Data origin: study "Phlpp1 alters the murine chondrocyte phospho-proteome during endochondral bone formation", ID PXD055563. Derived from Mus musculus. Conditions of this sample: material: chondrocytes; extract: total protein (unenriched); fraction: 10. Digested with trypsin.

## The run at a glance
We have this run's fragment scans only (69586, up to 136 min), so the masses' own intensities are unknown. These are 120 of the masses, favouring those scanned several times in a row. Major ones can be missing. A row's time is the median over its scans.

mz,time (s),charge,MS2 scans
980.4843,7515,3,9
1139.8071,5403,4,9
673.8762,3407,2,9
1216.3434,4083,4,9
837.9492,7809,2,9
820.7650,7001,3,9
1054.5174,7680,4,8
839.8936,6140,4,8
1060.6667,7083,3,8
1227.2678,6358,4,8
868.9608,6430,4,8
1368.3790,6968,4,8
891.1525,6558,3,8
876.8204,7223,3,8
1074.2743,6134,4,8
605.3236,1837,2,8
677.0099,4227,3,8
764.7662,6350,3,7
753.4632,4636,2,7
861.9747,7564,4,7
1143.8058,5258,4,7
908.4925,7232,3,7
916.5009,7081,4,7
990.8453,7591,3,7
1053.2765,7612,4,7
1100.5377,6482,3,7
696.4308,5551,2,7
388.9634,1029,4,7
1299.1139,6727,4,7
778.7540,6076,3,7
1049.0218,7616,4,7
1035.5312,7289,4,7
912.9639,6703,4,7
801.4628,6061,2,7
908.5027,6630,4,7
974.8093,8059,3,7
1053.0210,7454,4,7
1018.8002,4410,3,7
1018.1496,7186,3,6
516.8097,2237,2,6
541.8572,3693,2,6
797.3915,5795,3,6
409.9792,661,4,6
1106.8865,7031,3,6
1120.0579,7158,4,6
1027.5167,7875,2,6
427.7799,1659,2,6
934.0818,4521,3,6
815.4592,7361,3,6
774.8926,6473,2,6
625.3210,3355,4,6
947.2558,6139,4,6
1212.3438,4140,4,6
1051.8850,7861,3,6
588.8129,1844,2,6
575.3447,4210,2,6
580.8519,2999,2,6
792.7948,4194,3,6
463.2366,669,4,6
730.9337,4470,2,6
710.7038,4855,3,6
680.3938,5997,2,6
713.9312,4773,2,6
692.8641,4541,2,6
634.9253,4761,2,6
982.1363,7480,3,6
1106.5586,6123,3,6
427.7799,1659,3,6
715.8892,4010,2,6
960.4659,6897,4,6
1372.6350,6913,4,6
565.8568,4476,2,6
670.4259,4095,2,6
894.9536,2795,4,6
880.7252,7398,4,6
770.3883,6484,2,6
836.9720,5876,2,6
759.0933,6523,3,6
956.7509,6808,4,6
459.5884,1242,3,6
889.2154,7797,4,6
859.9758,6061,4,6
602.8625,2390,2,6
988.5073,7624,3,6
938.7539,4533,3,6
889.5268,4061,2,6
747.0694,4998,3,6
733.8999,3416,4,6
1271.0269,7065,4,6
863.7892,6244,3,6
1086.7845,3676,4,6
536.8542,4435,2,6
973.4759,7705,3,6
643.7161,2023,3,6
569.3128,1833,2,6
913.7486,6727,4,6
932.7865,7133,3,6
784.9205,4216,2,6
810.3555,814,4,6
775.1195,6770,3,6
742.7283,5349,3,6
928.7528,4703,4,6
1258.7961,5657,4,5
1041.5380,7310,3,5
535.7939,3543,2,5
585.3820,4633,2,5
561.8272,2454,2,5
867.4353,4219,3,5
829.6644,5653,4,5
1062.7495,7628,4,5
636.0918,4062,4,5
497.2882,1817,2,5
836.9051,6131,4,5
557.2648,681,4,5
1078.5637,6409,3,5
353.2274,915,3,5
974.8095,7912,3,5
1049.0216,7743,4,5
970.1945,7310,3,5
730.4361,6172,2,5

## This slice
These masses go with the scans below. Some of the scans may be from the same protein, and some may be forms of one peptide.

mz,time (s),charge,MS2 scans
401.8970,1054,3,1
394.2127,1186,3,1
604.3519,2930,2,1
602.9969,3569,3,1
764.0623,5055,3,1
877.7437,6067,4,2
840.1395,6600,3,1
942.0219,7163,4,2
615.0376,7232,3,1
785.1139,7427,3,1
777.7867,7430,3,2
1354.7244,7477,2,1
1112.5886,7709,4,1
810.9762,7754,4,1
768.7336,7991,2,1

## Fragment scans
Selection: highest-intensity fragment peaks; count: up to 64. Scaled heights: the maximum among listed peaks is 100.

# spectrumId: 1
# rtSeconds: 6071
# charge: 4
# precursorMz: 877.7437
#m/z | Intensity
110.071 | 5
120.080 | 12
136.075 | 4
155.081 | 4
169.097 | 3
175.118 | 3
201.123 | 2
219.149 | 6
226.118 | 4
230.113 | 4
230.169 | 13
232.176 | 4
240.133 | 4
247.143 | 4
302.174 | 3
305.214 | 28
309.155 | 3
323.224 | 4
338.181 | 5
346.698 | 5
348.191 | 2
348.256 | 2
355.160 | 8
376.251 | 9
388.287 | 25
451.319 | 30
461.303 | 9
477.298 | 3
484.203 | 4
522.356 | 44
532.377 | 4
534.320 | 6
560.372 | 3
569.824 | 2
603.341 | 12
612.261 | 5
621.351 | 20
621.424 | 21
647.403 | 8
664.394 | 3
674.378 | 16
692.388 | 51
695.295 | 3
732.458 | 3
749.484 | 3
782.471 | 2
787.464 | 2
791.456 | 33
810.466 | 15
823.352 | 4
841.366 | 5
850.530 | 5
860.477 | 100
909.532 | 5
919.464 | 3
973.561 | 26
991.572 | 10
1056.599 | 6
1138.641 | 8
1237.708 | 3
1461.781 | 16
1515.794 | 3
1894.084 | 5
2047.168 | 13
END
Marked peaks: imm(F) 120.080; imm(Y) 136.075; int. PG 155.081; int. SI 201.123; int. FV-CO 219.149; int. PGA 226.118; int. QT 230.113; int. FV 247.143; intact tag 305.214; int. SIF 348.191; a1+ 348.256; int. PGAE 355.160; b1+ 376.251; y1+ 451.319; b2+ 477.298; int. PGAEE 484.203; y2+ 522.356; int. VK[TMTpro] 532.377; b3+ 534.320; b4-H2O+ 603.341; int. PGAEEQ 612.261; b4+ 621.351; y3+ 621.424; int. DVK[TMTpro] 647.403; a5+ 664.394; b5-H2O+ 674.378; b5+ 692.388; y4-NH3+ 732.458; y4+ 749.484; b6+ 791.456; int. YDVK[TMTpro] 810.466; y5+ 850.530; b7-H2O+ 860.477; b8-H2O+ 973.561; b8+ 991.572; b9+ 1138.641; b10+ 1237.708; y11+ 1461.781; b12+ 1515.794; y12+ 1894.084; b14+ 2047.168
Interpretation: [TMTpro]-ATGSAVSIFVYDVK[TMTpro]PGAEEQTQVAK[TMTpro] (prob. 99%)

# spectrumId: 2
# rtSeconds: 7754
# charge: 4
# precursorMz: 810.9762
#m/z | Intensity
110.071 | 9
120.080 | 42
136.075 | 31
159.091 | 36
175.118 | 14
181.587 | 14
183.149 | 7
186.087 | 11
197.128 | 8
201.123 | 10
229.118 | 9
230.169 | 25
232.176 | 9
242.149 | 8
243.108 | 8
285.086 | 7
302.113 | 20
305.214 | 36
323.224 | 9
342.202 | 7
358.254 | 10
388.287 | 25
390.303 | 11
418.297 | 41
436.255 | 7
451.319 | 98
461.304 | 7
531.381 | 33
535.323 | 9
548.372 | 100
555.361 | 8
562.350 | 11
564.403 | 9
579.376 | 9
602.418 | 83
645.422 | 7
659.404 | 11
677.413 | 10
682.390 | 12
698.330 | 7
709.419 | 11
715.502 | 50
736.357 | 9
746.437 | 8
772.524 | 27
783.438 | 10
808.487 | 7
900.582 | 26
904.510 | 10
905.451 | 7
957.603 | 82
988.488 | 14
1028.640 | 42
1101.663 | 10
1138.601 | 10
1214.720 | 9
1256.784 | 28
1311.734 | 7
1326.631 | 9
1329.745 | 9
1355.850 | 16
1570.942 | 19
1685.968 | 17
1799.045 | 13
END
Marked peaks: imm(F) 120.080; imm(W) 159.091; int. GQ 186.087; int. DL-CO 201.123; int. DL 229.118; int. ALG 242.149; int. GQG 243.108; int. WD 302.113; intact tag 305.214; int. DLI 342.202; a1+ 390.303; b1+ 418.297; y1+ 451.319; b2+ 531.381; y2+ 548.372; y4++ 555.361; int. K[TMTpro]E 562.350; b3+ 602.418; y3-H2O+ 659.404; y3+ 677.413; int. FK[TMTpro]E 709.419; b4+ 715.502; b5+ 772.524; int. VFK[TMTpro]E 808.487; b6+ 900.582; b7+ 957.603; b8+ 1028.640; b9+ 1214.720; y5+ 1256.784; b10-H2O+ 1311.734; b10+ 1329.745; y6+ 1355.850; y8+ 1570.942; y9+ 1685.968; y10+ 1799.045
Interpretation: [TMTpro]-LLALGQGAWDLIDSQVFK[TMTpro]EPK[TMTpro] (prob. 99%)

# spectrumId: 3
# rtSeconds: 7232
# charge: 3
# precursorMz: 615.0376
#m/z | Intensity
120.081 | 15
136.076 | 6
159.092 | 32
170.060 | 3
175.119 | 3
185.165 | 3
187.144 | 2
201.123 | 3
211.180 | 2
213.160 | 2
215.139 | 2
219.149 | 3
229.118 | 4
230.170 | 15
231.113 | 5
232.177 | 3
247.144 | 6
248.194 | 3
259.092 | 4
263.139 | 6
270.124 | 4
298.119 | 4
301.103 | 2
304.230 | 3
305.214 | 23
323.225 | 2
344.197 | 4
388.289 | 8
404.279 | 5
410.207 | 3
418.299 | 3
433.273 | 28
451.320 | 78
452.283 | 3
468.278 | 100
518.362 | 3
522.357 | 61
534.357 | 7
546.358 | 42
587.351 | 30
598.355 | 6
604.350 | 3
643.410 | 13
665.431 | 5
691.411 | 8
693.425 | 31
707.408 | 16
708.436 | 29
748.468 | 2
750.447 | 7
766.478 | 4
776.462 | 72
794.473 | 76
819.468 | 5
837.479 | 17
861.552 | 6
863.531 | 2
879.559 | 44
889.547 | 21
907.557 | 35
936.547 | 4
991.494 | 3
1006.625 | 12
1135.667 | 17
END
Marked peaks: imm(F) 120.081; imm(W) 159.092; int. LV-CO 185.165; int. TL-CO 187.144; int. VE-CO 201.123; int. LV 213.160; int. TL 215.139; int. VE 229.118; intact tag 305.214; b1+ 433.273; y1+ 451.320; a2+ 518.362; y2+ 522.357; b2+ 546.358; a3+ 665.431; y3-NH3+ 691.411; b3+ 693.425; y3+ 708.436; a4+ 766.478; b4-H2O+ 776.462; b4+ 794.473; y4-H2O+ 819.468; y4+ 837.479; a5+ 879.559; b5-H2O+ 889.547; b5+ 907.557; y5+ 936.547; b6+ 1006.625; b7+ 1135.667
Interpretation: [TMTpro]-QLFTLVEWAK[TMTpro] (prob. 99%)

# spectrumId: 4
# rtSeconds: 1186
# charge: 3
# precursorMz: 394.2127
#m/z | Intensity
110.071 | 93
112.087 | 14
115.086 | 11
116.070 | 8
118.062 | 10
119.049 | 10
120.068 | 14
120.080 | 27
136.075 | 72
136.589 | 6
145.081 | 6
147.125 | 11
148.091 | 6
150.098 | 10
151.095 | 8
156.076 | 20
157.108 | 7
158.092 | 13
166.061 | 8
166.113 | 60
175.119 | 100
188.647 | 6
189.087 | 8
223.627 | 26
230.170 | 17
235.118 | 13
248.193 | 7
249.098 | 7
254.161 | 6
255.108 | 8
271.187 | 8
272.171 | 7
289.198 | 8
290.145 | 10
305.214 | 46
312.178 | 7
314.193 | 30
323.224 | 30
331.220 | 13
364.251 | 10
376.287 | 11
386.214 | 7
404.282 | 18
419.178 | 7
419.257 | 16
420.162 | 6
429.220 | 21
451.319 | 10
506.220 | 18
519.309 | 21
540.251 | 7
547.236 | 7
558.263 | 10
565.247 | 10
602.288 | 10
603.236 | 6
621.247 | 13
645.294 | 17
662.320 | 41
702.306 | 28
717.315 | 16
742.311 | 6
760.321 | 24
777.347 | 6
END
Marked peaks: imm(R-NH3) 112.087; y1-H2O+ 157.108; y1-NH3+ 158.092; y2++ 166.113; y1+ 175.119; y3++ 223.627; intact tag 305.214; y2-NH3+ 314.193; y2+ 331.220; a1+ 376.287; b1+ 404.282; y3-NH3+ 429.220; b2+ 519.309; y4-NH3+ 558.263; y5-NH3+ 645.294; y5+ 662.320; y6-NH3+ 760.321; y6+ 777.347
Interpretation: [TMTpro]-VDSEDRR (prob. 95%)

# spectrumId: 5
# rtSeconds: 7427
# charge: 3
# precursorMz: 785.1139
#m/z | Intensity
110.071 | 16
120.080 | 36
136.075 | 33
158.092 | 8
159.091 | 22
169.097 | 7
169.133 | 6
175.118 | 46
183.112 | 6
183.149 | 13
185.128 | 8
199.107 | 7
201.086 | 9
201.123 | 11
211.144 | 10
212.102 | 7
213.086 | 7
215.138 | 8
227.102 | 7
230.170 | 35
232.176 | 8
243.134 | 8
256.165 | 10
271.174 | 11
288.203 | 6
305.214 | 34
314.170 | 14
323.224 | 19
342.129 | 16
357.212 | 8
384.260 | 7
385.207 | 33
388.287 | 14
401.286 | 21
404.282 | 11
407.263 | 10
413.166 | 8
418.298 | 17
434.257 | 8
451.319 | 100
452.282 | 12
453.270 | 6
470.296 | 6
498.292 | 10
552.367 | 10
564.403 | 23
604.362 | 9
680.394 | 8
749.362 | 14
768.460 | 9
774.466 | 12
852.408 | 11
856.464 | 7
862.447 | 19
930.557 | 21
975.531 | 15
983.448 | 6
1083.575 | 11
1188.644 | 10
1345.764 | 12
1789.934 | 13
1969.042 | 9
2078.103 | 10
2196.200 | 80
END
Marked peaks: imm(F) 120.080; intact tag 305.214; y1+ 451.319; b1+ 452.282; y2+ 564.403; b3+ 680.394; y8+ 1345.764; b12+ 1789.934
Interpretation: [TMTpro]-FVETNLFLEEIQIK[TMTpro] plus a sodium ion in place of a proton (+21.982 Da), site not determined (prob. 35%)

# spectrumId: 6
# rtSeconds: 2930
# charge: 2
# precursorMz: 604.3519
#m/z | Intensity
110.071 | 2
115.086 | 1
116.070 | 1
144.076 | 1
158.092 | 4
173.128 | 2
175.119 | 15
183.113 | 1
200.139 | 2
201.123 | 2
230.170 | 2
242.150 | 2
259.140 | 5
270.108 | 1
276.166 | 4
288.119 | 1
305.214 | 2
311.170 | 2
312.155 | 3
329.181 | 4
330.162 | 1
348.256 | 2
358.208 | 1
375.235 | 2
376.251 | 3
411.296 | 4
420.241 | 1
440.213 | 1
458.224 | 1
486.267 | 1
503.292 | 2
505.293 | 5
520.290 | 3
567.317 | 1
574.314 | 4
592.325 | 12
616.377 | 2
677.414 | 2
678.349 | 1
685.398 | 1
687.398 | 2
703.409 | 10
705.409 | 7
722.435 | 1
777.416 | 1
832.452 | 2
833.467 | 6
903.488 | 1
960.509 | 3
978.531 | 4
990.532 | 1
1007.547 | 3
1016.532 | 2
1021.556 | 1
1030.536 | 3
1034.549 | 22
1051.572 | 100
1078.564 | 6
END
Marked peaks: y1-NH3+ 158.092; y1+ 175.119; y2-NH3+ 259.140; y2+ 276.166; intact tag 305.214; int. SLQ-H2O 311.170; int. SLQ 329.181; a1+ 348.256; y3-NH3+ 358.208; y3+ 375.235; b1+ 376.251; int. ESLQ 458.224; y4-NH3+ 486.267; y4+ 503.292; b2+ 505.293; b3-H2O+ 574.314; b3+ 592.325; y5+ 616.377; a4+ 677.414; y6-H2O+ 685.398; b4-H2O+ 687.398; y6+ 703.409; b4+ 705.409; y7+ 832.452; b5+ 833.467
Interpretation: [TMTpro]-AESLQVTR (prob. 99%)

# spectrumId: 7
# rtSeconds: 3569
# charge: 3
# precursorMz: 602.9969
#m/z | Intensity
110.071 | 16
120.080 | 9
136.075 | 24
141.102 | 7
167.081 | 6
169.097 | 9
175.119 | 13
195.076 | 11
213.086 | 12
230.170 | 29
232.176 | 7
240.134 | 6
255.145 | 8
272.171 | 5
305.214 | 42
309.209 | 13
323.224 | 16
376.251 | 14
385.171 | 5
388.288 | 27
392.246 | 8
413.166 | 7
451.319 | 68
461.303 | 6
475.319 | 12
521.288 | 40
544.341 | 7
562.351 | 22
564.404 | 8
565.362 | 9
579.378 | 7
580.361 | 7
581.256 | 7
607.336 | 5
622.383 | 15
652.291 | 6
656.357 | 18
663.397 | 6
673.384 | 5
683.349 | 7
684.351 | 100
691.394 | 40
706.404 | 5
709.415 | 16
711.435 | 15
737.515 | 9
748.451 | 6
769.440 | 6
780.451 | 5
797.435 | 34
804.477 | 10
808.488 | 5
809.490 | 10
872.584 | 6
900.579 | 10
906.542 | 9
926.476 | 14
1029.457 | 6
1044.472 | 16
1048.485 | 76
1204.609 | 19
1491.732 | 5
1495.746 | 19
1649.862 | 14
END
Marked peaks: imm(Y) 136.075; intact tag 305.214; b1+ 392.246; y1+ 451.319; b2+ 521.288; y2+ 565.362; y3+ 622.383; a3+ 656.357; b3+ 684.351; y4+ 709.415; a4+ 769.440; y5+ 780.451; b4+ 797.435; b5+ 926.476
Interpretation: [TMTpro]-SEYIETASGNK[TMTpro] (prob. 99%)

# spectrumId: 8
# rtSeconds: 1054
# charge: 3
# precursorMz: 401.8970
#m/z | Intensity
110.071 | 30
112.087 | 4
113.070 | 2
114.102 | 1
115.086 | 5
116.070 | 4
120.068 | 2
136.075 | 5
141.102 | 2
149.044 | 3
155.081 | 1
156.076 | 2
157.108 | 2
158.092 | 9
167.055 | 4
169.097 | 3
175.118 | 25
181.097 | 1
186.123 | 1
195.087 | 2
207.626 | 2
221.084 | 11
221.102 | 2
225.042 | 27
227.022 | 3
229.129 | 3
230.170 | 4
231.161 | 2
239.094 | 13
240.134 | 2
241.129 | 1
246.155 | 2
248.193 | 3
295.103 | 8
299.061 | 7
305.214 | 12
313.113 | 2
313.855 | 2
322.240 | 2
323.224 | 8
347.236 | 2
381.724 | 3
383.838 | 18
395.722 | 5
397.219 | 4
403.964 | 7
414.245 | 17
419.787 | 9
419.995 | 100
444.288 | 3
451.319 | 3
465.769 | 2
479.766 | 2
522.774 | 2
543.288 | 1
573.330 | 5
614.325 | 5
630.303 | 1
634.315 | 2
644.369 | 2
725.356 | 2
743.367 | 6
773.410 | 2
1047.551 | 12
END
Marked peaks: imm(R-NH3) 112.087; y1-H2O+ 157.108; y1-NH3+ 158.092; y1+ 175.118; y4++ 207.626; y2-NH3+ 229.129; b1++ 231.161; int. PAA 240.134; y2+ 246.155; intact tag 305.214; b4++ 395.722; y4-NH3+ 397.219; y4+ 414.245; b6++ 479.766; y5+ 543.288; b2-NH3+ 573.330; y6+ 614.325; b3-NH3+ 644.369; y7-H2O+ 725.356; y7+ 743.367; b4-NH3+ 773.410
Interpretation: [TMTpro]-REAEPAAR (prob. 99%)

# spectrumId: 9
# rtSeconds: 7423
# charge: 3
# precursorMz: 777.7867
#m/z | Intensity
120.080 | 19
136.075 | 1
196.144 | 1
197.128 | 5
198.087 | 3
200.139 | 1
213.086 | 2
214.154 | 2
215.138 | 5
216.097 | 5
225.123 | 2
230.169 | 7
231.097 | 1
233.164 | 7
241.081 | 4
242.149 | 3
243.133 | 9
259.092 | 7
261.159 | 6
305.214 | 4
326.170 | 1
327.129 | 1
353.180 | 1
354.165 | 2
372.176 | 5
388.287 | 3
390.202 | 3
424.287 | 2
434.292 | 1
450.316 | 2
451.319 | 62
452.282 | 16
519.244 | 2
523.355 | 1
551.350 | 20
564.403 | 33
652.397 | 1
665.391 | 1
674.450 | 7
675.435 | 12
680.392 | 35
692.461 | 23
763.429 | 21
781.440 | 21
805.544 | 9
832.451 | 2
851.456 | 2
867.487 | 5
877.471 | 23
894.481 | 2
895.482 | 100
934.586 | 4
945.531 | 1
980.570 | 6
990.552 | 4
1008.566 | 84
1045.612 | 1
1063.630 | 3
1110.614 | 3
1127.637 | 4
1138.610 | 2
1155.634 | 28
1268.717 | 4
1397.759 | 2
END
Marked peaks: imm(F) 120.080; int. TN-H2O 198.087; int. ET-H2O 213.086; int. IQ-CO 214.154; int. LE-CO 215.138; int. TN 216.097; int. LE-H2O 225.123; int. ET 231.097; int. LF-CO 233.164; int. EE-H2O 241.081; int. IQ 242.149; int. LE 243.133; int. EE 259.092; int. LF 261.159; intact tag 305.214; int. LEE-H2O 354.165; int. LEE 372.176; int. FLE 390.202; a1+ 424.287; y1-NH3+ 434.292; y1+ 451.319; b1+ 452.282; int. FLEE 519.244; a2+ 523.355; b2+ 551.350; y2+ 564.403; a3+ 652.397; y3-H2O+ 674.450; y3-NH3+ 675.435; b3+ 680.392; y3+ 692.461; b4-H2O+ 763.429; b4+ 781.440; y4+ 805.544; a5+ 867.487; b5-H2O+ 877.471; b5+ 895.482; y5+ 934.586; a6+ 980.570; b6-H2O+ 990.552; b6+ 1008.566; y6-H2O+ 1045.612; y6+ 1063.630; a7+ 1127.637; b7-NH3+ 1138.610; b7+ 1155.634; b8+ 1268.717; b9+ 1397.759
Interpretation: [TMTpro]-FVETNLFLEEIQIK[TMTpro] (prob. 99%)

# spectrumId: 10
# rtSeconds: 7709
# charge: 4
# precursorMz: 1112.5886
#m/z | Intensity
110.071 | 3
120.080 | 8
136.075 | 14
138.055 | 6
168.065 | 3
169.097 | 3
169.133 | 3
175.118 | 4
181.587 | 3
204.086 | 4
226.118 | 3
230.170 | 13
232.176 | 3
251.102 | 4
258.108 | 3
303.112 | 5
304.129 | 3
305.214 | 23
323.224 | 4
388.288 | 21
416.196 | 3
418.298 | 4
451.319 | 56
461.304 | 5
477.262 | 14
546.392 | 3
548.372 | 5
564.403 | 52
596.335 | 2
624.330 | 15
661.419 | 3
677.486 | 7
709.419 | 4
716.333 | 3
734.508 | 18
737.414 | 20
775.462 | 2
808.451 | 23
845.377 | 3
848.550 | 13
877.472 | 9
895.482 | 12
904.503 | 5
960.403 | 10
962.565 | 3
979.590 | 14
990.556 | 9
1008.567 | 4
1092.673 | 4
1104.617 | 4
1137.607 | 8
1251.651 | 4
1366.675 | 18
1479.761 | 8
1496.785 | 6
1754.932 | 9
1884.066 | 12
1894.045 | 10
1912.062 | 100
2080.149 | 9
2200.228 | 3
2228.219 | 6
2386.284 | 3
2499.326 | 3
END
Marked peaks: imm(F) 120.080; imm(Y) 136.075; int. PA 169.097; int. SY 251.102; int. QE 258.108; int. MNG 303.112; intact tag 305.214; int. IMNG 416.196; y1+ 451.319; b2+ 477.262; y2-H2O+ 546.392; y2+ 564.403; a3+ 596.335; b3+ 624.330; int. DIK[TMTpro] 661.419; y3+ 677.486; a4+ 709.419; y4+ 734.508; b4+ 737.414; int. NDIK[TMTpro] 775.462; b5+ 808.451; y5+ 848.550; b6-H2O+ 877.472; b6+ 895.482; y6-NH3+ 962.565; y6+ 979.590; b7-H2O+ 990.556; b7+ 1008.567; y7+ 1092.673; b8+ 1137.607; b9+ 1251.651; b10+ 1366.675; b11+ 1479.761; a12+ 1884.066; b12-H2O+ 1894.045; b12+ 1912.062; b14+ 2080.149; b18+ 2499.326
Interpretation: [TMTpro]-GDFLASLENDIK[TMTpro]PAFGTNQEDYASYIMNGIIK[TMTpro] (prob. 99%)

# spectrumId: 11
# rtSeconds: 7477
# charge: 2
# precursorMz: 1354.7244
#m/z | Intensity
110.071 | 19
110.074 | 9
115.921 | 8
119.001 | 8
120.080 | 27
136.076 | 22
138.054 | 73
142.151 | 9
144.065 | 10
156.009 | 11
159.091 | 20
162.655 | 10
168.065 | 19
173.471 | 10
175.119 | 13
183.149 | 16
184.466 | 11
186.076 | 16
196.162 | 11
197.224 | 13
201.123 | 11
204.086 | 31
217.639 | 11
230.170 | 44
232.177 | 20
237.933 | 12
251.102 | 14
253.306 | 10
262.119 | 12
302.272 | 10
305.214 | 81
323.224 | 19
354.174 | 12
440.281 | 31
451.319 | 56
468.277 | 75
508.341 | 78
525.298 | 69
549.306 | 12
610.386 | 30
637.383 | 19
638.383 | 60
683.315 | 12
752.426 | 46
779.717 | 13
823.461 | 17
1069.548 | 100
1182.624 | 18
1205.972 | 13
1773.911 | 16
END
Marked peaks: imm(F) 120.080; imm(Y) 136.076; imm(W) 159.091; int. TV 201.123; intact tag 305.214; a1+ 440.281; y1+ 451.319; b1+ 468.277; y2+ 508.341; b2+ 525.298; a3+ 610.386; y3+ 637.383; b3+ 638.383; b4+ 752.426; y4+ 823.461; b7+ 1069.548; b8+ 1182.624
Interpretation: [TMTpro]-YGINTTDIFQTVDLWEGK[TMTpro] (prob. 99%)

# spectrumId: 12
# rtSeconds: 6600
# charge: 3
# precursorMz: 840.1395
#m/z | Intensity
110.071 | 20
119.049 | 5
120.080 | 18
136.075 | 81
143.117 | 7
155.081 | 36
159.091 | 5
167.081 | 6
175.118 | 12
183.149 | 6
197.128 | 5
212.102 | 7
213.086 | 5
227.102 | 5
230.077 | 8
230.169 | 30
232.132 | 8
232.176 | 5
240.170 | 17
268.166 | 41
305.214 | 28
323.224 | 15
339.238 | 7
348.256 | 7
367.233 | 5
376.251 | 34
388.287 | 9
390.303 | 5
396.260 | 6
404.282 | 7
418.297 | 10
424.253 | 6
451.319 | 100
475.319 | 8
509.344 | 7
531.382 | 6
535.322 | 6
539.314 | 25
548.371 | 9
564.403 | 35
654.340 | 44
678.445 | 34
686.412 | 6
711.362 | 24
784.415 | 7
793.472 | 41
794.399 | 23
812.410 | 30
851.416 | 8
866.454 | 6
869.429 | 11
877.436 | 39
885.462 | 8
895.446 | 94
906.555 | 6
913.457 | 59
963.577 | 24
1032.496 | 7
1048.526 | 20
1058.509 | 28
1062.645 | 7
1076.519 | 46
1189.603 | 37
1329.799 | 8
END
Marked peaks: imm(Y) 136.075; int. PG 155.081; int. N[Deamidated]N 230.077; int. LPG 268.166; intact tag 305.214; a1+ 348.256; int. PGIV 367.233; b1+ 376.251; int. PGIVG 424.253; y1+ 451.319; b2+ 539.314; y2+ 564.403; b3+ 654.340; y3+ 678.445; b4+ 711.362; a5+ 784.415; y4+ 793.472; b5-H2O+ 794.399; b5+ 812.410; a6+ 885.462; b6-H2O+ 895.446; y5+ 906.555; b6+ 913.457; y6+ 963.577; a7+ 1048.526; b7-H2O+ 1058.509; y7+ 1062.645; b7+ 1076.519; b8+ 1189.603; y10+ 1329.799
Interpretation: [TMTpro]-AYDGTTYLPGIVGLN[Deamidated]NIK[TMTpro] (prob. 98%)

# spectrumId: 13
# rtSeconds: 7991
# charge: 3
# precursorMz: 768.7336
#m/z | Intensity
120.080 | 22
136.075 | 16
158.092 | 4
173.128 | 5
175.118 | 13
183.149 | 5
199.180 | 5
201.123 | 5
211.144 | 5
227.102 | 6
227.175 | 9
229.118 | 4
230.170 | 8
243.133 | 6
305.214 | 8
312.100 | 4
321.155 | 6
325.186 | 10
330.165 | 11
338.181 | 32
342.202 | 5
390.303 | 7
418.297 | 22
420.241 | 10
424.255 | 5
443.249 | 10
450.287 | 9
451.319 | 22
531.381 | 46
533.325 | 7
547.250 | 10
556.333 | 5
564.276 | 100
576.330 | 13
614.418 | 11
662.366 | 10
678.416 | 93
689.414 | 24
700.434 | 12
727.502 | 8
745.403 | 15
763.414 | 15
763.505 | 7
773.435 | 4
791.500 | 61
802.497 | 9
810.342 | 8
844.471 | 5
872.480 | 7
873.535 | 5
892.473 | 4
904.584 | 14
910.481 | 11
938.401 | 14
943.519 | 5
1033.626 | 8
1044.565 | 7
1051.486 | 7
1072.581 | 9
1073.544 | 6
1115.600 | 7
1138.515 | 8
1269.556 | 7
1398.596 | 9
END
Marked peaks: imm(Y) 136.075; y1-NH3+ 158.092; int. SL-CO 173.128; y1+ 175.118; int. LI-CO 199.180; int. SL 201.123; int. PE 227.102; int. LI 227.175; int. IE 243.133; intact tag 305.214; y2-NH3+ 321.155; y2+ 338.181; a1+ 390.303; b1+ 418.297; b2+ 531.381; y4-NH3+ 547.250; y4+ 564.276; b3-CH4SO+ 614.418; b3+ 678.416; b4-CH4SO+ 727.502; a4+ 763.505; b4+ 791.500; y6+ 810.342; b5+ 904.584; y7+ 938.401; b6+ 1033.626; y8+ 1051.486; y9+ 1138.515; y10+ 1269.556; y11+ 1398.596
Interpretation: [TMTpro]-LLM[Oxidation]LIEMSLQMDPEYR isolated at M+2 (prob. 99%)

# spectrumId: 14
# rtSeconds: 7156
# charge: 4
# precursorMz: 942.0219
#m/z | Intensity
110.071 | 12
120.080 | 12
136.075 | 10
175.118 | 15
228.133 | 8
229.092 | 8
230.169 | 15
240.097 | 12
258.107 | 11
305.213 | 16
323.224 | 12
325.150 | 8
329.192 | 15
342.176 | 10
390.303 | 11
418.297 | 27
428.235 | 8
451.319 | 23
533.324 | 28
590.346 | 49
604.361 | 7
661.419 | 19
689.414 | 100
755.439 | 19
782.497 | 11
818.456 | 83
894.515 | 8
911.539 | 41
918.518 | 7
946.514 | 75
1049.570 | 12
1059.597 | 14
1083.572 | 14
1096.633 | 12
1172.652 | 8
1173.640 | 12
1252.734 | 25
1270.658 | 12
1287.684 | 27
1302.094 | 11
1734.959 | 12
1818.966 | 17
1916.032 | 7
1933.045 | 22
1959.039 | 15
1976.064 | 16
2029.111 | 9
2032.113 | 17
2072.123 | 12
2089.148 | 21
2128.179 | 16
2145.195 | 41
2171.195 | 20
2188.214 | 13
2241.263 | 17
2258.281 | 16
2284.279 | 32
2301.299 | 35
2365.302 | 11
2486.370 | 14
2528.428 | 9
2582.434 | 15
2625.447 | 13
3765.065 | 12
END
Marked peaks: y1+ 175.118; int. LN 228.133; int. NN 229.092; int. EQ-H2O 240.097; int. EQ 258.107; intact tag 305.213; y3+ 329.192; int. LNN 342.176; a1+ 390.303; b1+ 418.297; b2+ 533.324; b3+ 590.346; a4+ 661.419; b4+ 689.414; y7+ 782.497; b5+ 818.456; y8-NH3+ 894.515; y8+ 911.539; a6+ 918.518; b6+ 946.514; b7+ 1059.597; b8+ 1173.640; y11+ 1252.734; b9-NH3+ 1270.658; b9+ 1287.684; y15+ 1734.959; y16-NH3+ 1818.966; y18-CH4SO+ 1976.064; y19-CH4SO+ 2089.148; y20-CH4SO+ 2188.214; y21-CH4SO+ 2301.299; y21+ 2365.302; y23-CH4SO+ 2528.428; precursor+ 3765.065
Interpretation: [TMTpro]-IDGVEQLNNILVIGM[Oxidation]TNRPDLIDEALLRPGR (prob. 99%)

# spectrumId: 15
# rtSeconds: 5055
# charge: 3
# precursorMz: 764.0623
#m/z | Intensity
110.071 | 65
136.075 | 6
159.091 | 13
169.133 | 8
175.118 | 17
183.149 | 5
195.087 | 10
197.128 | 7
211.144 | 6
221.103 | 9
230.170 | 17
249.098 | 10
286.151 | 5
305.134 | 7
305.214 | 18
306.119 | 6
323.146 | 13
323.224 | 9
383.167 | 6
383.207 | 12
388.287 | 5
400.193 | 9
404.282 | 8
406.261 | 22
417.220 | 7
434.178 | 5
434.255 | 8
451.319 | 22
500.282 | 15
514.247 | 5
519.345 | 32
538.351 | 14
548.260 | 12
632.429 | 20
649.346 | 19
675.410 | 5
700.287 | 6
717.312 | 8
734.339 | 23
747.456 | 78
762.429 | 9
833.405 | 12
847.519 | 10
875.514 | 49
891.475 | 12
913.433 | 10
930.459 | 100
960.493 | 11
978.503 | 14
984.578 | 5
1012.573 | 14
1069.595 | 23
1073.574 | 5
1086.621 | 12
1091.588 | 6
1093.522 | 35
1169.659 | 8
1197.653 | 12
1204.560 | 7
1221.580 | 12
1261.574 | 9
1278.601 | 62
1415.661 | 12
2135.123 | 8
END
Marked peaks: imm(H) 110.071; imm(Y) 136.075; imm(W) 159.091; int. PV-CO 169.133; y1+ 175.118; int. HG 195.087; int. PV 197.128; y2-NH3+ 286.151; intact tag 305.214; int. QHG 323.146; int. PVW 383.207; y3-NH3+ 400.193; b1+ 406.261; y3+ 417.220; int. PVWM 514.247; b2+ 519.345; y4+ 548.260; b3+ 632.429; y5-NH3+ 717.312; y5+ 734.339; b4+ 747.456; y6+ 833.405; a5+ 847.519; b5+ 875.514; y7-NH3+ 913.433; y7+ 930.459; a6+ 984.578; b6+ 1012.573; b7+ 1069.595; y8+ 1093.522; a8+ 1169.659; b8+ 1197.653; y9-NH3+ 1204.560; y9+ 1221.580; y10-NH3+ 1261.574; y10+ 1278.601; y11+ 1415.661
Interpretation: [TMTpro]-TLLDQHGQYPVWMNQR (prob. 99%)

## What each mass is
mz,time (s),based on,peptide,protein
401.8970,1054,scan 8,[TMTpro]-REAEPAAR,Usp39
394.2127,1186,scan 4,[TMTpro]-VDSEDRR,Usp39
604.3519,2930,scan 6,[TMTpro]-AESLQVTR,Nsf
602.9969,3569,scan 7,[TMTpro]-SEYIETASGNK[TMTpro],Dctn5
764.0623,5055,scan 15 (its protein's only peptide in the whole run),[TMTpro]-TLLDQHGQYPVWMNQR,Llph (rests on one peptide)
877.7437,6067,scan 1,[TMTpro]-ATGSAVSIFVYDVK[TMTpro]PGAEEQTQVAK[TMTpro],Scyl1
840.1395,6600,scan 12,[TMTpro]-AYDGTTYLPGIVGLN[Deamidated]NIK[TMTpro],Usp39
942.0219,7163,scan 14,[TMTpro]-IDGVEQLNNILVIGM[Oxidation]TNRPDLIDEALLRPGR,Nsf
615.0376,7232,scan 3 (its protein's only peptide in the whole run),[TMTpro]-QLFTLVEWAK[TMTpro],Rxrb (or a close relative) (rests on one peptide)
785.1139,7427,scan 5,[TMTpro]-FVETNLFLEEIQIK[TMTpro] with a sodium ion in place of a proton (+21.982 Da) (unlocalised) (only a guess),"Scyl1, if the peptide is right"
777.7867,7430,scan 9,[TMTpro]-FVETNLFLEEIQIK[TMTpro],Scyl1
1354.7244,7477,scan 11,[TMTpro]-YGINTTDIFQTVDLWEGK[TMTpro],Tagln2
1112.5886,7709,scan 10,[TMTpro]-GDFLASLENDIK[TMTpro]PAFGTNQEDYASYIMNGIIK[TMTpro],Nsf
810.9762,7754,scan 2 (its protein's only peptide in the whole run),[TMTpro]-LLALGQGAWDLIDSQVFK[TMTpro]EPK[TMTpro],Nelfb (rests on one peptide)
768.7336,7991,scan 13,[TMTpro]-LLM[Oxidation]LIEMSLQMDPEYR isolated at M+2,Nsf

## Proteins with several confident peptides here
- Scans 1 and 9: 2 peptides of N-terminal kinase-like protein (Scyl1, Q9EQC5). These scans cover residues 38-62 and 272-285 of its 806 residues. Scan 5 may belong here too.
- Scans 4, 8 and 12: 3 peptides of Ubiquitin carboxyl-terminal hydrolase 39 (Usp39, Q3TIX9). These scans cover residues 52-59, 94-100 and 213-230 of its 564 residues.
- Scans 6, 10, 13 and 14: 4 peptides of Vesicle-fusing ATPase (Nsf, P46460). These scans cover residues 358-388, 470-509 and 710-725 of its 744 residues.